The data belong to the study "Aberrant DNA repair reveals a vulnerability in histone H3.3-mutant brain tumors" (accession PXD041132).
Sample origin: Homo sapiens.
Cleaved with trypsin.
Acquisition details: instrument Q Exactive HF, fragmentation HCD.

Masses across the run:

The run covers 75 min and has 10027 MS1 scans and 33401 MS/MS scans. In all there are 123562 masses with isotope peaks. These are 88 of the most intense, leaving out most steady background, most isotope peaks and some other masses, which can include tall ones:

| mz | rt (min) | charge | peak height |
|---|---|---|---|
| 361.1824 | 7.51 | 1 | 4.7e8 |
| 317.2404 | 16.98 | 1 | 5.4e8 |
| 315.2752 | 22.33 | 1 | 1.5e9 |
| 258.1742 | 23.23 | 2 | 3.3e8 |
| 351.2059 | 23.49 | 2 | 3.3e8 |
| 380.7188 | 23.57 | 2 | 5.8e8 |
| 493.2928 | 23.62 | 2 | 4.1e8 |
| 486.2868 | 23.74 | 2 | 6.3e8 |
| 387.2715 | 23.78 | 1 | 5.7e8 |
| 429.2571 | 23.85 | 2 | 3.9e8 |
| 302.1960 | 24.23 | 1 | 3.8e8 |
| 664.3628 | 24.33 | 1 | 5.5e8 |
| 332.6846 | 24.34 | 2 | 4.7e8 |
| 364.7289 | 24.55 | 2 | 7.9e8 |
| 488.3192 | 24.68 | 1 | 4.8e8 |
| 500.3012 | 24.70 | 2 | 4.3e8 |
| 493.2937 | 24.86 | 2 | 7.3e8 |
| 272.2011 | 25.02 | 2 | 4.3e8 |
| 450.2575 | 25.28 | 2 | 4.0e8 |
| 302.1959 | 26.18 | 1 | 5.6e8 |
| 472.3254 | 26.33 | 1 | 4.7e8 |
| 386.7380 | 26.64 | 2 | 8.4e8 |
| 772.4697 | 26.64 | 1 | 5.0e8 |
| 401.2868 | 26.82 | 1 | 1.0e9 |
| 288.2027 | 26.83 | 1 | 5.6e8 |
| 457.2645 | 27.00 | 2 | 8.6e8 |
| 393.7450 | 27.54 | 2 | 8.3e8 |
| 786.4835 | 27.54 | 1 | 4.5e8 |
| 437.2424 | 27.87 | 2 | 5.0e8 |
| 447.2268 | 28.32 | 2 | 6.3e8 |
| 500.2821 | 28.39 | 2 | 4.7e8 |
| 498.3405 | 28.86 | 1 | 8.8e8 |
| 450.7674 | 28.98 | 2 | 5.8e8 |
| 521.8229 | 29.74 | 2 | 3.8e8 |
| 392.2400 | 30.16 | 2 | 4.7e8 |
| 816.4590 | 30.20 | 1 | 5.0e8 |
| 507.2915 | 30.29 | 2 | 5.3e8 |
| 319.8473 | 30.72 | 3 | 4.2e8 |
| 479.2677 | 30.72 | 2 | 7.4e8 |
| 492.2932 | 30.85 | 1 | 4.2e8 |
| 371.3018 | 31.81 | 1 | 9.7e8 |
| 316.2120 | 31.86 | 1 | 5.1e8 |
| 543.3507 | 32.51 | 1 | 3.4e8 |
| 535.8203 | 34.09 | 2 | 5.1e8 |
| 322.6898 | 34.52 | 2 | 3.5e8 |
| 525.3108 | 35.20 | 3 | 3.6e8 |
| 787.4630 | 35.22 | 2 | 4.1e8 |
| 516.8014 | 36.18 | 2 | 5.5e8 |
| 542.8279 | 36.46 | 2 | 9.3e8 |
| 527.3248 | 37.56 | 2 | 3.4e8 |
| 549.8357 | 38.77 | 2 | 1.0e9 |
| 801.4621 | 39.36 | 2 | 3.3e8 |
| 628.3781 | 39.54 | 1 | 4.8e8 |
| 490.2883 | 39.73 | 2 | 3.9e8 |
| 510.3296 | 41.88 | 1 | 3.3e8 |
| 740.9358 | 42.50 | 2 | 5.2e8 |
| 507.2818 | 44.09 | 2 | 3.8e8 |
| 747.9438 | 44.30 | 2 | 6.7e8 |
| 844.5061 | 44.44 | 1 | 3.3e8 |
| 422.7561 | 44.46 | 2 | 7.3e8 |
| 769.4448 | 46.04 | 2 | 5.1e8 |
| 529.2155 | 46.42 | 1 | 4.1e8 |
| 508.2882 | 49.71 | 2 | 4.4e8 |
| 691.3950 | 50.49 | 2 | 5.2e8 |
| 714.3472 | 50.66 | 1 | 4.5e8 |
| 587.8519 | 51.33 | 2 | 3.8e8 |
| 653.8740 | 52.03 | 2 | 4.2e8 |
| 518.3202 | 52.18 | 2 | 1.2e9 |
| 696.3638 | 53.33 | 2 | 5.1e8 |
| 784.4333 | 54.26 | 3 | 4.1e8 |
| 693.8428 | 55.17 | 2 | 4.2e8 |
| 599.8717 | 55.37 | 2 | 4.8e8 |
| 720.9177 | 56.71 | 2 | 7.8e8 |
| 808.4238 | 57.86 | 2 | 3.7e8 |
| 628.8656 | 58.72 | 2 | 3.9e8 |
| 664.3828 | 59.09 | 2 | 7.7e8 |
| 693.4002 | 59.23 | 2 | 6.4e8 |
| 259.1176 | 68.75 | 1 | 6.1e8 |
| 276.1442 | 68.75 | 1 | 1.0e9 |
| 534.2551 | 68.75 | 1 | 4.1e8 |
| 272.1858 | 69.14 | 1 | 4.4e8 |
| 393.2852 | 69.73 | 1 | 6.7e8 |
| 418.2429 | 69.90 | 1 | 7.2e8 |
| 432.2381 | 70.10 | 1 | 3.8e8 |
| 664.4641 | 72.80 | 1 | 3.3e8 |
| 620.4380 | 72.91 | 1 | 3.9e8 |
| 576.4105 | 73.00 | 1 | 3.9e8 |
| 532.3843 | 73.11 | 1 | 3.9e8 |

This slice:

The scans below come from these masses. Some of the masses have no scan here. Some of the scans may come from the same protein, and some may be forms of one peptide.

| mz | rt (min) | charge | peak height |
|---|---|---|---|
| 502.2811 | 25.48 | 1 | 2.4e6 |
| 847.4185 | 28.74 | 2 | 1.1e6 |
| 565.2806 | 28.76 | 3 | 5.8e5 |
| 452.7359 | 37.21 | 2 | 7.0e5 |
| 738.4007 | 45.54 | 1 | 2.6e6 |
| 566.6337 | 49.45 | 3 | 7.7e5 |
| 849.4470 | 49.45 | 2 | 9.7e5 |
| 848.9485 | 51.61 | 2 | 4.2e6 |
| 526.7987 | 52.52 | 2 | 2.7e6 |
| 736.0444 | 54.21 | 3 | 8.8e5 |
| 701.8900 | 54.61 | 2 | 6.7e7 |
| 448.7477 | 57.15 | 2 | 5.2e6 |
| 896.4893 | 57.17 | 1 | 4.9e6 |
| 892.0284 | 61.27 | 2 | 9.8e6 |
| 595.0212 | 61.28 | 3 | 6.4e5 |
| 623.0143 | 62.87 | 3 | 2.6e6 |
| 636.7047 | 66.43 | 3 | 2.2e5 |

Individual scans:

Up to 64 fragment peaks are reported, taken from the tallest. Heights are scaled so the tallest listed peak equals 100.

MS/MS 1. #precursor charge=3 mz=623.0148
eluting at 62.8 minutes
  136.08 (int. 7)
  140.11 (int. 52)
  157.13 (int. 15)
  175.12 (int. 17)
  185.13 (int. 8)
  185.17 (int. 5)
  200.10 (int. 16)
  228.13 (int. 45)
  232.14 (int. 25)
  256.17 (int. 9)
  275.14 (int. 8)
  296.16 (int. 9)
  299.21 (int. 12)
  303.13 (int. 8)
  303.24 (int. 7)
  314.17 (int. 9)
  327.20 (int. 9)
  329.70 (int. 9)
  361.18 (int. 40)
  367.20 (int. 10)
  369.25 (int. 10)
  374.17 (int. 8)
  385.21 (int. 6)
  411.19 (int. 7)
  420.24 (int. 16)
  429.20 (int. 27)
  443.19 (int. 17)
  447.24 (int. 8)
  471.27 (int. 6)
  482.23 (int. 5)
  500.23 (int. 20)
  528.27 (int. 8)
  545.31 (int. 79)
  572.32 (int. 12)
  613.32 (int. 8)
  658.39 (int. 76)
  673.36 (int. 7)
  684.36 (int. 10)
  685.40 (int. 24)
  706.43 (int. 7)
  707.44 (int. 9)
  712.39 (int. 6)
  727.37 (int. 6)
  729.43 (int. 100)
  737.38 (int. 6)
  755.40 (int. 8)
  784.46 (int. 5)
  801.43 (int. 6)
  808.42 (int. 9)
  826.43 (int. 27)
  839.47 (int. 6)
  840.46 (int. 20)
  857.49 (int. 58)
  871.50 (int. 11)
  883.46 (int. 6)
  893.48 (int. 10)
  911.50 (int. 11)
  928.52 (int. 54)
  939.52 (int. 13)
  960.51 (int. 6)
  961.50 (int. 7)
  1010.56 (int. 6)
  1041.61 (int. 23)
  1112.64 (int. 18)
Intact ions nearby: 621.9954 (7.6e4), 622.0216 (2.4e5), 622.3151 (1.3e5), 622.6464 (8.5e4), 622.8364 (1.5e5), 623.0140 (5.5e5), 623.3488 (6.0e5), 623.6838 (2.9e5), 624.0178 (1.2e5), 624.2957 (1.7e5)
Interpreted peaks:
y1: 175.12
y2: 232.14
y3: 361.18
y4: 545.31
y5: 658.39
y5^2: 329.70
y6: 729.43
y7: 857.49
y8: 928.52
y9: 1041.61
y10: 1112.64
b3: 228.13
b4: 327.20
b7: 755.40
b8: 826.43
b9: 939.52
b10: 1010.56
y4-NH3: 528.27
y6-NH3: 712.39
y7-H2O: 839.47
y7-NH3: 840.46
y7-H2O^2: 420.24
y8-NH3: 911.50
b7-H2O: 737.38
b8-H2O: 808.42
a4: 299.21
int(AL-CO): 157.13
int(AL): 185.13
int(AQ): 200.10
int(K[Propionyl]A): 256.17
int(EK[Propionyl]-H2O): 296.16
int(EK[Propionyl]): 314.17
int(EK[Propionyl]A-H2O): 367.20
int(K[Propionyl]AL): 369.25
int(EK[Propionyl]A): 385.21
int(DEK[Propionyl]-H2O): 411.19
int(DEK[Propionyl]): 429.20
int(DEK[Propionyl]A): 500.23
Shortlist: {"GGLVDEK[Propionyl]ALAQALK[Propionyl]EGR": "strong"}

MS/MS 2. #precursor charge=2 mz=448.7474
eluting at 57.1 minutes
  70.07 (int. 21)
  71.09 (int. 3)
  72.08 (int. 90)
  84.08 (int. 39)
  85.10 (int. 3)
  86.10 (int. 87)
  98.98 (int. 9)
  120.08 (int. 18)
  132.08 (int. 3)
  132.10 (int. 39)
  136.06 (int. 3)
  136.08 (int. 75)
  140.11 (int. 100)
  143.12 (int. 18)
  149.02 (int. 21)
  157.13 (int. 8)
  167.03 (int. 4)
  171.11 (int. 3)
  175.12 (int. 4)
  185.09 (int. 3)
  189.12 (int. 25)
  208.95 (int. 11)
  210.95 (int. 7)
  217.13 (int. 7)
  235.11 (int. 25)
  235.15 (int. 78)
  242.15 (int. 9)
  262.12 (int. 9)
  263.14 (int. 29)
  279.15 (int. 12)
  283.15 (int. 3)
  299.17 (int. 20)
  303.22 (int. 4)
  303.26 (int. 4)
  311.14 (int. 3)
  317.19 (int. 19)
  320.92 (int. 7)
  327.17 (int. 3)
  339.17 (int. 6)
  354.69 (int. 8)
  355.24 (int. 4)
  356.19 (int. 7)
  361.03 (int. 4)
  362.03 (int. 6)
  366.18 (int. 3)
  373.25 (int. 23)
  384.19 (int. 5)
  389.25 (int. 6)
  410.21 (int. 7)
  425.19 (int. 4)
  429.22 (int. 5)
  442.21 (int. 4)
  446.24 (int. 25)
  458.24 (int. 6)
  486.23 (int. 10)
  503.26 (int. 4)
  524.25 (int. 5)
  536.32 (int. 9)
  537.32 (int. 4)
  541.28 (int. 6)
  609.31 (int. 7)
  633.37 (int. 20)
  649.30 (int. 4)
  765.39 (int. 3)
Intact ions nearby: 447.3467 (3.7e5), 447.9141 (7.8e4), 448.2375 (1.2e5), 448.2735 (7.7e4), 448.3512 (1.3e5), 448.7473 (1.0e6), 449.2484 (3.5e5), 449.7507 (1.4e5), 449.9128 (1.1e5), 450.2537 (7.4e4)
Interpreted peaks:
y1: 132.10
y2: 189.12
y3: 373.25
b2: 263.14
b3: 410.21
b4: 524.25
b5^2: 354.69
b6: 765.39
y2-H2O: 171.11
y3-H2O: 355.24
a2: 235.15
int(K[Propionyl]G): 242.15
int(FN): 262.12
int(YF-CO): 283.15
int(NK[Propionyl]): 299.17
int(YF): 311.14
int(NK[Propionyl]G): 356.19
int(YFN): 425.19
int(FNK[Propionyl]): 446.24
int(FNK[Propionyl]G): 503.26
int(YFNK[Propionyl]): 609.31
imm. V: 72.08
imm. L/I: 86.10
imm. F: 120.08
imm. Y: 136.08
Shortlist: {"VYFNK[Propionyl]GL": "strong"}

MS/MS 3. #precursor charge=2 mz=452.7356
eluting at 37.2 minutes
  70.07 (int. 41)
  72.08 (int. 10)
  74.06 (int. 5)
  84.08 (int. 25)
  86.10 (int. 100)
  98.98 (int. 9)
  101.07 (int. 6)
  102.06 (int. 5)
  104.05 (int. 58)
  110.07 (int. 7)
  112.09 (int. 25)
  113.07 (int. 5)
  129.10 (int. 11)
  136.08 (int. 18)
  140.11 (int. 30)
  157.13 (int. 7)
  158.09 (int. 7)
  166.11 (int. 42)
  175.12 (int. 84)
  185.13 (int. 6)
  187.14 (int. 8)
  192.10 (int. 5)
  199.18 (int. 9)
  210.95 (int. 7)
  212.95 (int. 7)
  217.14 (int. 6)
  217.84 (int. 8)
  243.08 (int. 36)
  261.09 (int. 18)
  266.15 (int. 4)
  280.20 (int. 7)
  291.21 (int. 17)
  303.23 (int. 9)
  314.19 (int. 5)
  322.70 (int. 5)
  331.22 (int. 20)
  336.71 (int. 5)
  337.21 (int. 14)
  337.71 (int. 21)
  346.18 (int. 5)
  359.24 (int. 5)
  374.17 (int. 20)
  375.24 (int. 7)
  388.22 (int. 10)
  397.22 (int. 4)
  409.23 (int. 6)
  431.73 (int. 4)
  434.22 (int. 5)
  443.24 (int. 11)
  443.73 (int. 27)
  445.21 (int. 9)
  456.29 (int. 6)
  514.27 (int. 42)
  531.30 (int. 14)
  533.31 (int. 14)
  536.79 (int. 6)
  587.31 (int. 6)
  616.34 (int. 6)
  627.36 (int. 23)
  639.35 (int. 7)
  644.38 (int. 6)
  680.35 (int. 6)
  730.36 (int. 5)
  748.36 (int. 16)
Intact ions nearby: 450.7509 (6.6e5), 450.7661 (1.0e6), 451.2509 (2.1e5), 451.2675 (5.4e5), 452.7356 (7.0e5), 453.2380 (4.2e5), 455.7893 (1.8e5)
Interpreted peaks:
y1: 175.12
y2: 331.22
y4: 531.30
y4^2: 266.15
y5: 644.38
y5^2: 322.70
y6^2: 388.22
b2: 261.09
b3: 374.17
b4: 445.21
b6: 730.36
y1-NH3: 158.09
y2-NH3: 314.19
y3-NH3: 443.24
y4-NH3: 514.27
y5-NH3: 627.36
b2-H2O: 243.08
a1: 102.06
a3: 346.18
parent-H2O^2: 443.73
int(LA-CO): 157.13
int(LA): 185.13
imm. L/I: 86.10
imm. M: 104.05
imm. R-NH3: 112.09
Shortlist: {"[Acetyl]-SMLAERR": "very strong"}

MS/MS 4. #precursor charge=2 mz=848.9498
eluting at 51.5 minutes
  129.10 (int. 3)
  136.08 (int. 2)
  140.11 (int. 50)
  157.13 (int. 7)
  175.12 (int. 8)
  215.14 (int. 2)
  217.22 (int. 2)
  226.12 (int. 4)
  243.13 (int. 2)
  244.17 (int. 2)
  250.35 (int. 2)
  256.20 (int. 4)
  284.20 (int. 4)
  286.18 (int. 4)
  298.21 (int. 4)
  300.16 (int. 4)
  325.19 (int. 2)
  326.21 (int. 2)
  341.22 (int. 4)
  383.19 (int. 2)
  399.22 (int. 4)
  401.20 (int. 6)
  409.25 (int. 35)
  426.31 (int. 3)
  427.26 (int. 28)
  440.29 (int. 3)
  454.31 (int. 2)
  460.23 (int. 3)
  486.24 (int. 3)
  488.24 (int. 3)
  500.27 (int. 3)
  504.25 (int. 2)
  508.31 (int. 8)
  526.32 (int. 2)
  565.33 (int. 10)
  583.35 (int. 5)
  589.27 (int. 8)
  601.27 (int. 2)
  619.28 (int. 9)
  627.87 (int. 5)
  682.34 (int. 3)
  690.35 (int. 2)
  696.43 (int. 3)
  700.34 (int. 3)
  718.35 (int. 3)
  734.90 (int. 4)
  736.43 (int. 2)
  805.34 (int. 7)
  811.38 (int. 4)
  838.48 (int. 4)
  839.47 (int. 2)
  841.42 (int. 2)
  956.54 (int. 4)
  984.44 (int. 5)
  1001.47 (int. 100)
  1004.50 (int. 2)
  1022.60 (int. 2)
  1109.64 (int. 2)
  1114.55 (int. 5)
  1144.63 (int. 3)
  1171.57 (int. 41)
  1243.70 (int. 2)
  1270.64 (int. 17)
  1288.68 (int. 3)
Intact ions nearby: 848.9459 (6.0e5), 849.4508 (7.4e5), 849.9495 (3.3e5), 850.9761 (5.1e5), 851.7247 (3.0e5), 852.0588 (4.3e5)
Interpreted peaks:
y1: 175.12
y4: 460.23
y5: 589.27
y7: 805.34
y9: 1001.47
y10: 1114.55
y11: 1171.57
y12: 1270.64
b2: 243.13
b3: 427.26
b4: 526.32
b5: 583.35
b6: 696.43
y9-NH3: 984.44
b3-H2O: 409.25
b4-H2O: 508.31
b5-H2O: 565.33
a2: 215.14
int(K[Propionyl]V-CO): 256.20
int(K[Propionyl]V): 284.20
int(LK[Propionyl]): 298.21
int(K[Propionyl]VG): 341.22
int(LK[Propionyl]VG): 454.31
Shortlist: {"ELK[Propionyl]VGIPVTDENGNR": "strong"}

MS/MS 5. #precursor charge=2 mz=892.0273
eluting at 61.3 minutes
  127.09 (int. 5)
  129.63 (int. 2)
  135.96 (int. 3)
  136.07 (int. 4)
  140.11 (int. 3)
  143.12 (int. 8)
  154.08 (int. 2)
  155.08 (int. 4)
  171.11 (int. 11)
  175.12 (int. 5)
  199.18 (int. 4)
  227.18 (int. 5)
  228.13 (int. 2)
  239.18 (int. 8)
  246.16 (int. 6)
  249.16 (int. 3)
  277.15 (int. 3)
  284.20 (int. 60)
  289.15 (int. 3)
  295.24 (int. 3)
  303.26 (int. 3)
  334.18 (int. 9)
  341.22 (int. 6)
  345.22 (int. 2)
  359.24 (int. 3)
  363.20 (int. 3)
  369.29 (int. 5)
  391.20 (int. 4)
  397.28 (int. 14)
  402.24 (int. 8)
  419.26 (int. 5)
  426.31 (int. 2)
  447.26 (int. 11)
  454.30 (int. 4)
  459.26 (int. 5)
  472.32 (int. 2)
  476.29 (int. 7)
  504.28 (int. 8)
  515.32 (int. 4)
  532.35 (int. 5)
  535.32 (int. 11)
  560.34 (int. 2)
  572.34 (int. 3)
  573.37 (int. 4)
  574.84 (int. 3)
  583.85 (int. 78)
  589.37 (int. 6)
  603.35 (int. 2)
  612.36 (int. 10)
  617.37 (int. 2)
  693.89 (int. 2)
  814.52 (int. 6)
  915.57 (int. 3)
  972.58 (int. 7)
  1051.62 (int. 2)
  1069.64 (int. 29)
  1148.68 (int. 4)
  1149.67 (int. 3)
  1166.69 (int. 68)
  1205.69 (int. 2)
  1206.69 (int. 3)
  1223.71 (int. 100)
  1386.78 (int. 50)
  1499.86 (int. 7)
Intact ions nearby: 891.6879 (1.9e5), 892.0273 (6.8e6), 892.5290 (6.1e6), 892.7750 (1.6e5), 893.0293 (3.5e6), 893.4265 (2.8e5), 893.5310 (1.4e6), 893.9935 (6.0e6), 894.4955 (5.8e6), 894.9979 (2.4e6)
Interpreted peaks:
y1: 175.12
y2: 246.16
y3: 359.24
y4: 472.32
y5: 573.37
y7: 814.52
y8: 915.57
y9: 972.58
y10: 1069.64
y10^2: 535.32
y11: 1166.69
y11^2: 583.85
y12: 1223.71
y12^2: 612.36
y13: 1386.78
y13^2: 693.89
y14: 1499.86
b2: 171.11
b3: 284.20
b4: 397.28
b5: 560.34
b6: 617.37
y10-H2O: 1051.62
y11-H2O: 1148.68
y11-NH3: 1149.67
y11-H2O^2: 574.84
y12-H2O: 1205.69
y12-NH3: 1206.69
y12-H2O^2: 603.35
a2: 143.12
a4: 369.29
a5: 532.35
a6: 589.37
int(GP-CO): 127.09
int(GP): 155.08
int(IL-CO): 199.18
int(IL): 227.18
int(LY-CO): 249.16
int(LY): 277.15
int(LYG): 334.18
int(LLYG): 447.26
imm. Y: 136.07
Shortlist: {"GILLYGPPGTGK[Propionyl]TLIAR": "strong"}

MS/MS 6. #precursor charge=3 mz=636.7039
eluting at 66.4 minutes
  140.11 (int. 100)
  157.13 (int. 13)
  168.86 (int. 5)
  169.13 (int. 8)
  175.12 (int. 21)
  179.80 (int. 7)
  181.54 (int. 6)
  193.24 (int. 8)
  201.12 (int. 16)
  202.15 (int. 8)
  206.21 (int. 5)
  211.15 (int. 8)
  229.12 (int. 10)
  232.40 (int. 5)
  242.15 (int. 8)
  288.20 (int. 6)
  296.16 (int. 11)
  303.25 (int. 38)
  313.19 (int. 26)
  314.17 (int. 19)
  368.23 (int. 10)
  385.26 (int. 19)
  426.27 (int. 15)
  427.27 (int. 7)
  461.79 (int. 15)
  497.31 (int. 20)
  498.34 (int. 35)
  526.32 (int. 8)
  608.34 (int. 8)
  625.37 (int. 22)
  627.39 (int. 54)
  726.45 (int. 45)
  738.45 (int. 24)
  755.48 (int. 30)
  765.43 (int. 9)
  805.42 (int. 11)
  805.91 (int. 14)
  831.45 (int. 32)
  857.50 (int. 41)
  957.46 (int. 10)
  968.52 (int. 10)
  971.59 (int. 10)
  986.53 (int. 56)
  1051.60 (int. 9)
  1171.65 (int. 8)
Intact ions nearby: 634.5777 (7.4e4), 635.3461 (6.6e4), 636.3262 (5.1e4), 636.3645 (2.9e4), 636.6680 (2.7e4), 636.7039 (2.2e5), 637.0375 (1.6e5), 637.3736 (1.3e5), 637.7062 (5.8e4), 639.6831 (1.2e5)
Interpreted peaks:
y1: 175.12
y2: 288.20
y3: 385.26
y4: 498.34
y5: 627.39
y6: 726.45
y7: 857.50
y8: 986.53
b2: 313.19
b3: 426.27
b4: 497.31
b5: 625.37
b6: 738.45
b7^2: 461.79
b8^2: 526.32
y3-NH3: 368.23
y8-H2O: 968.52
b2-NH3: 296.16
b5-NH3: 608.34
a1: 157.13
int(VE-CO): 201.12
int(LP): 211.15
int(VE): 229.12
int(QL): 242.15
int(K[Propionyl]E): 314.17
Shortlist: {"[Propionyl]-KQLAQIK[Propionyl]EMVELPLR": "weak", "K[Propionyl]QLAQIK[Propionyl]EMVELPLR": "very weak"}
The fragments leave the site open.

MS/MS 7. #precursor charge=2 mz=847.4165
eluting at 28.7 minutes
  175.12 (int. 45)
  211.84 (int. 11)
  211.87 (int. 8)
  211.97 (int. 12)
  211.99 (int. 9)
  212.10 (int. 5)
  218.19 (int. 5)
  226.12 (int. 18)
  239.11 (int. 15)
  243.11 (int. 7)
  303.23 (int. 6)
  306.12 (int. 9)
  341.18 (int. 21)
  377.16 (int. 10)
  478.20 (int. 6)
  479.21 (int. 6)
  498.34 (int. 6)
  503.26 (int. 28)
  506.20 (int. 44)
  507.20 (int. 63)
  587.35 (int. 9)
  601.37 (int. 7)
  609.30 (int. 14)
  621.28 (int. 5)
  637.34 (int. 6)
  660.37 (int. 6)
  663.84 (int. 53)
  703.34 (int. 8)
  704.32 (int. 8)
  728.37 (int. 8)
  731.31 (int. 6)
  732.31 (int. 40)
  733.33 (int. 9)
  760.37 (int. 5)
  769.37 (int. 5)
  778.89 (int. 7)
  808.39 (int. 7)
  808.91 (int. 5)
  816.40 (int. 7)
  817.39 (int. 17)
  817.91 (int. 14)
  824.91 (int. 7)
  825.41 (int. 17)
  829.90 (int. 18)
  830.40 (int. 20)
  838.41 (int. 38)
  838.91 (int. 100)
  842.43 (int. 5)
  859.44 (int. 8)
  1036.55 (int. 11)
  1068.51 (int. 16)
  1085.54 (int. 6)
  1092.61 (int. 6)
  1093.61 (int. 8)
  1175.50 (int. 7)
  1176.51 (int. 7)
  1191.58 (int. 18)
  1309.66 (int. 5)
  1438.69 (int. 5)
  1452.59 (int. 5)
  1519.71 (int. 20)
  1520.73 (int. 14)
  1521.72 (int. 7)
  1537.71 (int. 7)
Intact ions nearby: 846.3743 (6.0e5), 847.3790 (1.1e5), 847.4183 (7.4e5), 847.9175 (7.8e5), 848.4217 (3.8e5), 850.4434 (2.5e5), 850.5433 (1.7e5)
Interpreted peaks:
y1: 175.12
y4: 503.26
y6: 703.34
y7: 859.44
y9: 1085.54
y11^2: 663.84
y12^2: 728.37
y13^2: 778.89
b2: 239.11
b5: 609.30
b10: 1191.58
b13: 1519.71
b13^2: 760.37
y9-NH3: 1068.51
y11-NH3: 1309.66
y12-NH3: 1438.69
b7-H2O: 817.39
parent-H2O^2: 838.41
parent-NH3^2: 838.91
Shortlist: {"HTEGK[Propionyl]PERAEAQER": "strong"}

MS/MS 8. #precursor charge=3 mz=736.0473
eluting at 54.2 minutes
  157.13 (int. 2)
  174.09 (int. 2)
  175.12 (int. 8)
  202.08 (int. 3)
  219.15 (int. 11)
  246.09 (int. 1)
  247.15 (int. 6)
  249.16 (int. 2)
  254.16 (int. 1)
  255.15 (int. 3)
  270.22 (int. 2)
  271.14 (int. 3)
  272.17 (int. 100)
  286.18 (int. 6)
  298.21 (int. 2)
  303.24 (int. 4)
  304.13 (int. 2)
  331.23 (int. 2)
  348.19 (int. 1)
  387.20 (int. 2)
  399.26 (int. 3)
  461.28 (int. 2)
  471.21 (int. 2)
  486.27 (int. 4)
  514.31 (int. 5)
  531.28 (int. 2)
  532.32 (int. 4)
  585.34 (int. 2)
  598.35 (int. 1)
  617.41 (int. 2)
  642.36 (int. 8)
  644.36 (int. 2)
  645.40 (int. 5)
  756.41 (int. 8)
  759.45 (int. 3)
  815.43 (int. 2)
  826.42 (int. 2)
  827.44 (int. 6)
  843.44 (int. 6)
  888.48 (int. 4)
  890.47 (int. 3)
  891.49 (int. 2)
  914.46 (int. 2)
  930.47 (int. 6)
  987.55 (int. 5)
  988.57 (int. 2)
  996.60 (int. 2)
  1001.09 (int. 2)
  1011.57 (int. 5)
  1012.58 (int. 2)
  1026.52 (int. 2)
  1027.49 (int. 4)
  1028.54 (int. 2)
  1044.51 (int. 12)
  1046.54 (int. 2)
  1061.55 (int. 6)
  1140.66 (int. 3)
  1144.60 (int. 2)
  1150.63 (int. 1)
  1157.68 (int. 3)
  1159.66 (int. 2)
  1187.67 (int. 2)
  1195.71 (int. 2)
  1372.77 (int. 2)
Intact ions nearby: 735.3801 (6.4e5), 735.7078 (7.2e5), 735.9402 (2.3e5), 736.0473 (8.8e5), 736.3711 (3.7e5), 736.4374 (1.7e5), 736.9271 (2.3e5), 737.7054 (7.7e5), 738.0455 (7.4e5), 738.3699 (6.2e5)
Interpreted peaks:
y1: 175.12
y2: 272.17
y3: 387.20
y4: 486.27
y5: 585.34
y6: 642.36
y7: 756.41
y8: 843.44
y9: 930.47
y10: 1044.51
b2: 247.15
b3: 348.19
b4: 532.32
b5: 645.40
b6: 759.45
b9: 1061.55
b9^2: 531.28
y2-H2O: 254.16
y2-NH3: 255.15
y10-NH3: 1027.49
b4-H2O: 514.31
a2: 219.15
a5: 617.41
int(NS-CO): 174.09
int(NS): 202.08
int(NM): 246.09
int(K[Propionyl]I-CO): 270.22
int(NGV): 271.14
int(TK[Propionyl]): 286.18
int(K[Propionyl]I): 298.21
int(TK[Propionyl]I): 399.26
Shortlist: {"FVTK[Propionyl]INMNGVNSSNGVVDPR with an M+2 precursor": "strong"}

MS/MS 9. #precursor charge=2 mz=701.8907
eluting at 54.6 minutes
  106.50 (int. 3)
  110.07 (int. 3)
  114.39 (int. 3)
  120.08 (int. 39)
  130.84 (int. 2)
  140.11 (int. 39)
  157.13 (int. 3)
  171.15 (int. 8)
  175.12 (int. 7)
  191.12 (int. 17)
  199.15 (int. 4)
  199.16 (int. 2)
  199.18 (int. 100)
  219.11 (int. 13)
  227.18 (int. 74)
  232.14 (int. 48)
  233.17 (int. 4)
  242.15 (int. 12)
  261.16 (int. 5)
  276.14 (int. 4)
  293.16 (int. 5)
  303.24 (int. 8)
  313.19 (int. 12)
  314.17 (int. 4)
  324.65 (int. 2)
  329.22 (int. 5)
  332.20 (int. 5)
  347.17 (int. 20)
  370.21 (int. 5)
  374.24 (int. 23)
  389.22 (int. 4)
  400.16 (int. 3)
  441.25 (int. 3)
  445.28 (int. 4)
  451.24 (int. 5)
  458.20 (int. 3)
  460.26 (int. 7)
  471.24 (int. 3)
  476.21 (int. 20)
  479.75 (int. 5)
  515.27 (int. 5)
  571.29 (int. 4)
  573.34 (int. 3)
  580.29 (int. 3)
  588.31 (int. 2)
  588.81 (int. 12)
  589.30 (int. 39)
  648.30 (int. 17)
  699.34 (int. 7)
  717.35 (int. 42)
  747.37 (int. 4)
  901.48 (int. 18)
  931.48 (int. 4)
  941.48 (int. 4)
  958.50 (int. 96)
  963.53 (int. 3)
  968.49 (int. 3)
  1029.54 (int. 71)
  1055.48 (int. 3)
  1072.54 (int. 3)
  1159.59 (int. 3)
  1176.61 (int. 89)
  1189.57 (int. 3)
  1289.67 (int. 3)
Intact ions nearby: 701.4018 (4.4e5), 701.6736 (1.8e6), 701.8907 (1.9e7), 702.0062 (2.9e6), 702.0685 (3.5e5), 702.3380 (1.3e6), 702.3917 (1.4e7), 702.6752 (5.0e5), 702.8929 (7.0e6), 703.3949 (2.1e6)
Interpreted peaks:
y1: 175.12
y2: 232.14
y3: 347.17
y4: 476.21
y5: 589.30
y6: 717.35
y7: 901.48
y7^2: 451.24
y8: 958.50
y8^2: 479.75
y9: 1029.54
y9^2: 515.27
y10: 1176.61
y10^2: 588.81
b2: 227.18
b3: 374.24
b4: 445.28
y4-H2O: 458.20
y5-H2O: 571.29
y6-H2O: 699.34
y8-NH3: 941.48
y8-NH3^2: 471.24
y10-NH3: 1159.59
y10-NH3^2: 580.29
a2: 199.18
int(FA-CO): 191.12
int(FA): 219.11
int(IF-CO): 233.17
int(GK[Propionyl]): 242.15
int(IF): 261.16
int(FAG): 276.14
int(K[Propionyl]Q): 313.19
int(IFA): 332.20
int(GK[Propionyl]Q): 370.21
int(IFAG): 389.22
int(AGK[Propionyl]Q): 441.25
int(FAGK[Propionyl]): 460.26
imm. F: 120.08
Shortlist: {"LIFAGK[Propionyl]QLEDGR": "strong"}

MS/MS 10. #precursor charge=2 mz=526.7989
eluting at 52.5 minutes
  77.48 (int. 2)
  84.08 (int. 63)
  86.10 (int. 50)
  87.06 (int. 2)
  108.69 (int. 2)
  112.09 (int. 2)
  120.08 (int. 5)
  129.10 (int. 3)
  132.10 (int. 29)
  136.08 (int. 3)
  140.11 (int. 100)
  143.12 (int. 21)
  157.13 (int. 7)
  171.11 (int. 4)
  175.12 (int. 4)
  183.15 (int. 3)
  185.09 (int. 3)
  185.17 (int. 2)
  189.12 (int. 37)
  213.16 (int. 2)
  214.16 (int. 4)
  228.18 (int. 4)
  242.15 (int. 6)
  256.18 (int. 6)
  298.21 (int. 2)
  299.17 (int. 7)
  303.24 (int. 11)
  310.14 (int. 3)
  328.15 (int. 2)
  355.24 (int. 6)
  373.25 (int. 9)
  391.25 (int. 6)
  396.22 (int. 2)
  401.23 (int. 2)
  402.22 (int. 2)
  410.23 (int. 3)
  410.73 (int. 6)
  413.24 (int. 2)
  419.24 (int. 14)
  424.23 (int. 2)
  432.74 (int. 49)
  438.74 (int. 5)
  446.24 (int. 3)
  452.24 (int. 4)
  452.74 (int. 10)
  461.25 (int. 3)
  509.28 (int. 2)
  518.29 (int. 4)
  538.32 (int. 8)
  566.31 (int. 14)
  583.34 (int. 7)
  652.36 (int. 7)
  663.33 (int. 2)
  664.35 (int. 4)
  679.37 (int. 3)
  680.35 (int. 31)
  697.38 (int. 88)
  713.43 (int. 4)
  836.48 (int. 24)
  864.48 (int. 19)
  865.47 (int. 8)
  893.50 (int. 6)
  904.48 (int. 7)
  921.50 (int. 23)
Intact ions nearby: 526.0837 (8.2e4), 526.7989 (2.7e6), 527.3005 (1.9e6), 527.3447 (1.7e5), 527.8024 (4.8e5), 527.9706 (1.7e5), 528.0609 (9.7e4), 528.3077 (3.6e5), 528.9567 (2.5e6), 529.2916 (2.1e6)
Relative to scan 2, the neutral mass is about 156.10 Da heavier. The peaks in common include that scan's y1, y2 and y3. Moved by the same mass, divided by the ion's charge: scan 2's b2 to 419.24 (b3 here), b3 to 566.31 (b4 here), b4 to 680.35 (b5 here), b5^2 to 432.74 (b6^2 here), b6 to 921.50 (b7 here).
Interpreted peaks:
y1: 132.10
y2: 189.12
y3: 373.25
b2: 256.18
b3: 419.24
b4: 566.31
b5: 680.35
b6: 864.48
b6^2: 432.74
b7: 921.50
b7^2: 461.25
y2-H2O: 171.11
y3-H2O: 355.24
b3-NH3: 402.22
b5-NH3: 663.33
b6-NH3^2: 424.23
b7-NH3: 904.48
b7-H2O^2: 452.24
b7-NH3^2: 452.74
a2: 228.18
a3: 391.25
a4: 538.32
a5: 652.36
a6: 836.48
a7: 893.50
parent-NH3^2: 518.29
int(K[Propionyl]G-CO): 214.16
int(K[Propionyl]G): 242.15
int(NK[Propionyl]): 299.17
int(FNK[Propionyl]): 446.24
imm. L/I: 86.10
imm. N: 87.06
imm. R-NH3: 112.09
imm. F: 120.08
imm. Y: 136.08
Shortlist: {"RVYFNK[Propionyl]GL": "strong"}

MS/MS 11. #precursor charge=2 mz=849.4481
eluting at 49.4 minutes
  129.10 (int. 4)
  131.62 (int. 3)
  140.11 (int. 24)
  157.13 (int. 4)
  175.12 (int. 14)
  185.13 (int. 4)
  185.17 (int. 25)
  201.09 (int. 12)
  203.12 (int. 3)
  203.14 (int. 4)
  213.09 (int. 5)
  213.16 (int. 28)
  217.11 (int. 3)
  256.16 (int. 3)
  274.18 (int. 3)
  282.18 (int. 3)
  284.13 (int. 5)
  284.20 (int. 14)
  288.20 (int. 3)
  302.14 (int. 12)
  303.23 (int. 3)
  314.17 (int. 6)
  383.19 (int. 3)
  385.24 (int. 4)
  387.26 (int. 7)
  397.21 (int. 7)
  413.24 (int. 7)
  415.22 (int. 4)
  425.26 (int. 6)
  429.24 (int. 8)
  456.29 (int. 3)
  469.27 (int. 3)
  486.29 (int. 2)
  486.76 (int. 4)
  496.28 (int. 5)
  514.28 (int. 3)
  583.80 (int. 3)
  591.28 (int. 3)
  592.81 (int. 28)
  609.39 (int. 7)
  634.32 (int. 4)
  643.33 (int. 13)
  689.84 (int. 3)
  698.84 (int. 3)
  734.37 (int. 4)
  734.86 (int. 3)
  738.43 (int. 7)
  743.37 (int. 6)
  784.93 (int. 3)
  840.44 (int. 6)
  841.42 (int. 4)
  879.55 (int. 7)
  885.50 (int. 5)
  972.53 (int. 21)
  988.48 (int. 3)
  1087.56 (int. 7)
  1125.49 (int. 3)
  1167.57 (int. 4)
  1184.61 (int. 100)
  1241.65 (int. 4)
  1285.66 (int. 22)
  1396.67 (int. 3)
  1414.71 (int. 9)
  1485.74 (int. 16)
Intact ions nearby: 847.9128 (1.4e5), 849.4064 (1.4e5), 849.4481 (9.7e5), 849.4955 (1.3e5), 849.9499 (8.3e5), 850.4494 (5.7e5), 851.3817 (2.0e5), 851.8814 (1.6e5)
Interpreted peaks:
y1: 175.12
y2: 288.20
y3: 425.26
y4: 609.39
y5: 738.43
y6: 885.50
y7: 972.53
y7^2: 486.76
y8: 1087.56
y9: 1184.61
y9^2: 592.81
y10: 1285.66
y10^2: 643.33
y11: 1414.71
y12: 1485.74
y12^2: 743.37
b2: 213.16
b3: 284.20
b4: 413.24
b5: 514.28
y10-H2O^2: 634.32
y11-H2O^2: 698.84
y12-H2O^2: 734.37
y12-NH3^2: 734.86
b5-H2O: 496.28
a2: 185.17
a4: 385.24
parent-H2O^2: 840.44
int(LA-CO): 157.13
int(LA): 185.13
int(AE): 201.09
int(PD): 213.09
int(AET-H2O): 284.13
int(AET): 302.14
int(EK[Propionyl]): 314.17
Shortlist: {"VLAETPDSFEK[Propionyl]HIR": "strong"}

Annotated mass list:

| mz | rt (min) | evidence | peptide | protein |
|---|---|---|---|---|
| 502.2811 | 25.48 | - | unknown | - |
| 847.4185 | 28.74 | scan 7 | HTEGK[Propionyl]PERAEAQER | PINX1 |
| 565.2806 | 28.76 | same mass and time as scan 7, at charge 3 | HTEGK[Propionyl]PERAEAQER | PINX1 |
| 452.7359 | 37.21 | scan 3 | [Acetyl]-SMLAERR | PINX1 |
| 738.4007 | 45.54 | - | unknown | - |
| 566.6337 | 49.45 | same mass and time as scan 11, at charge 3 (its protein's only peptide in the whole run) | VLAETPDSFEK[Propionyl]HIR | NUP88 (rests on one peptide) |
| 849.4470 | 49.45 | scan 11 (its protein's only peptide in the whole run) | VLAETPDSFEK[Propionyl]HIR | NUP88 (rests on one peptide) |
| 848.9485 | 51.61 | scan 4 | ELK[Propionyl]VGIPVTDENGNR | SFXN1 |
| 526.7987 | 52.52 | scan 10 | RVYFNK[Propionyl]GL | SFXN1 |
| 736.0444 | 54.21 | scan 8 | FVTK[Propionyl]INMNGVNSSNGVVDPR with an M+2 precursor | UBE2V1 |
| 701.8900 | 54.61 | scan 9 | LIFAGK[Propionyl]QLEDGR | UBA52 (or a close relative) |
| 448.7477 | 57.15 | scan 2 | VYFNK[Propionyl]GL | SFXN1 (or a close relative) |
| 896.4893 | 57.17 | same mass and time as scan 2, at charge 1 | VYFNK[Propionyl]GL | SFXN1 (or a close relative) |
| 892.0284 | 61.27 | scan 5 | GILLYGPPGTGK[Propionyl]TLIAR | VCP |
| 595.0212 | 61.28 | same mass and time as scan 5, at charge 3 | GILLYGPPGTGK[Propionyl]TLIAR | VCP |
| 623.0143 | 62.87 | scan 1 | GGLVDEK[Propionyl]ALAQALK[Propionyl]EGR | CTBP2 (or a close relative) |
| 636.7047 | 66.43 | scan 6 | [Propionyl]-KQLAQIK[Propionyl]EMVELPLR (site uncertain) | VCP |

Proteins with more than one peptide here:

- Scans 2, 4 and 10: 3 peptides of Sideroflexin-1 (SFXN1, Q9H9B4). These scans cover residues 200-214 and 315-322 of its 322 residues. 1 of the peptides could also come from a close relative.
- Scans 3 and 7: 2 peptides of PIN2/TERF1-interacting telomerase inhibitor 1 (PINX1, Q96BK5). These scans cover residues 2-8 and 235-248 of its 328 residues.
- Scans 5 and 6: 2 peptides of Transitional endoplasmic reticulum ATPase (VCP, P55072). These scans cover residues 211-225 and 240-256 of its 806 residues.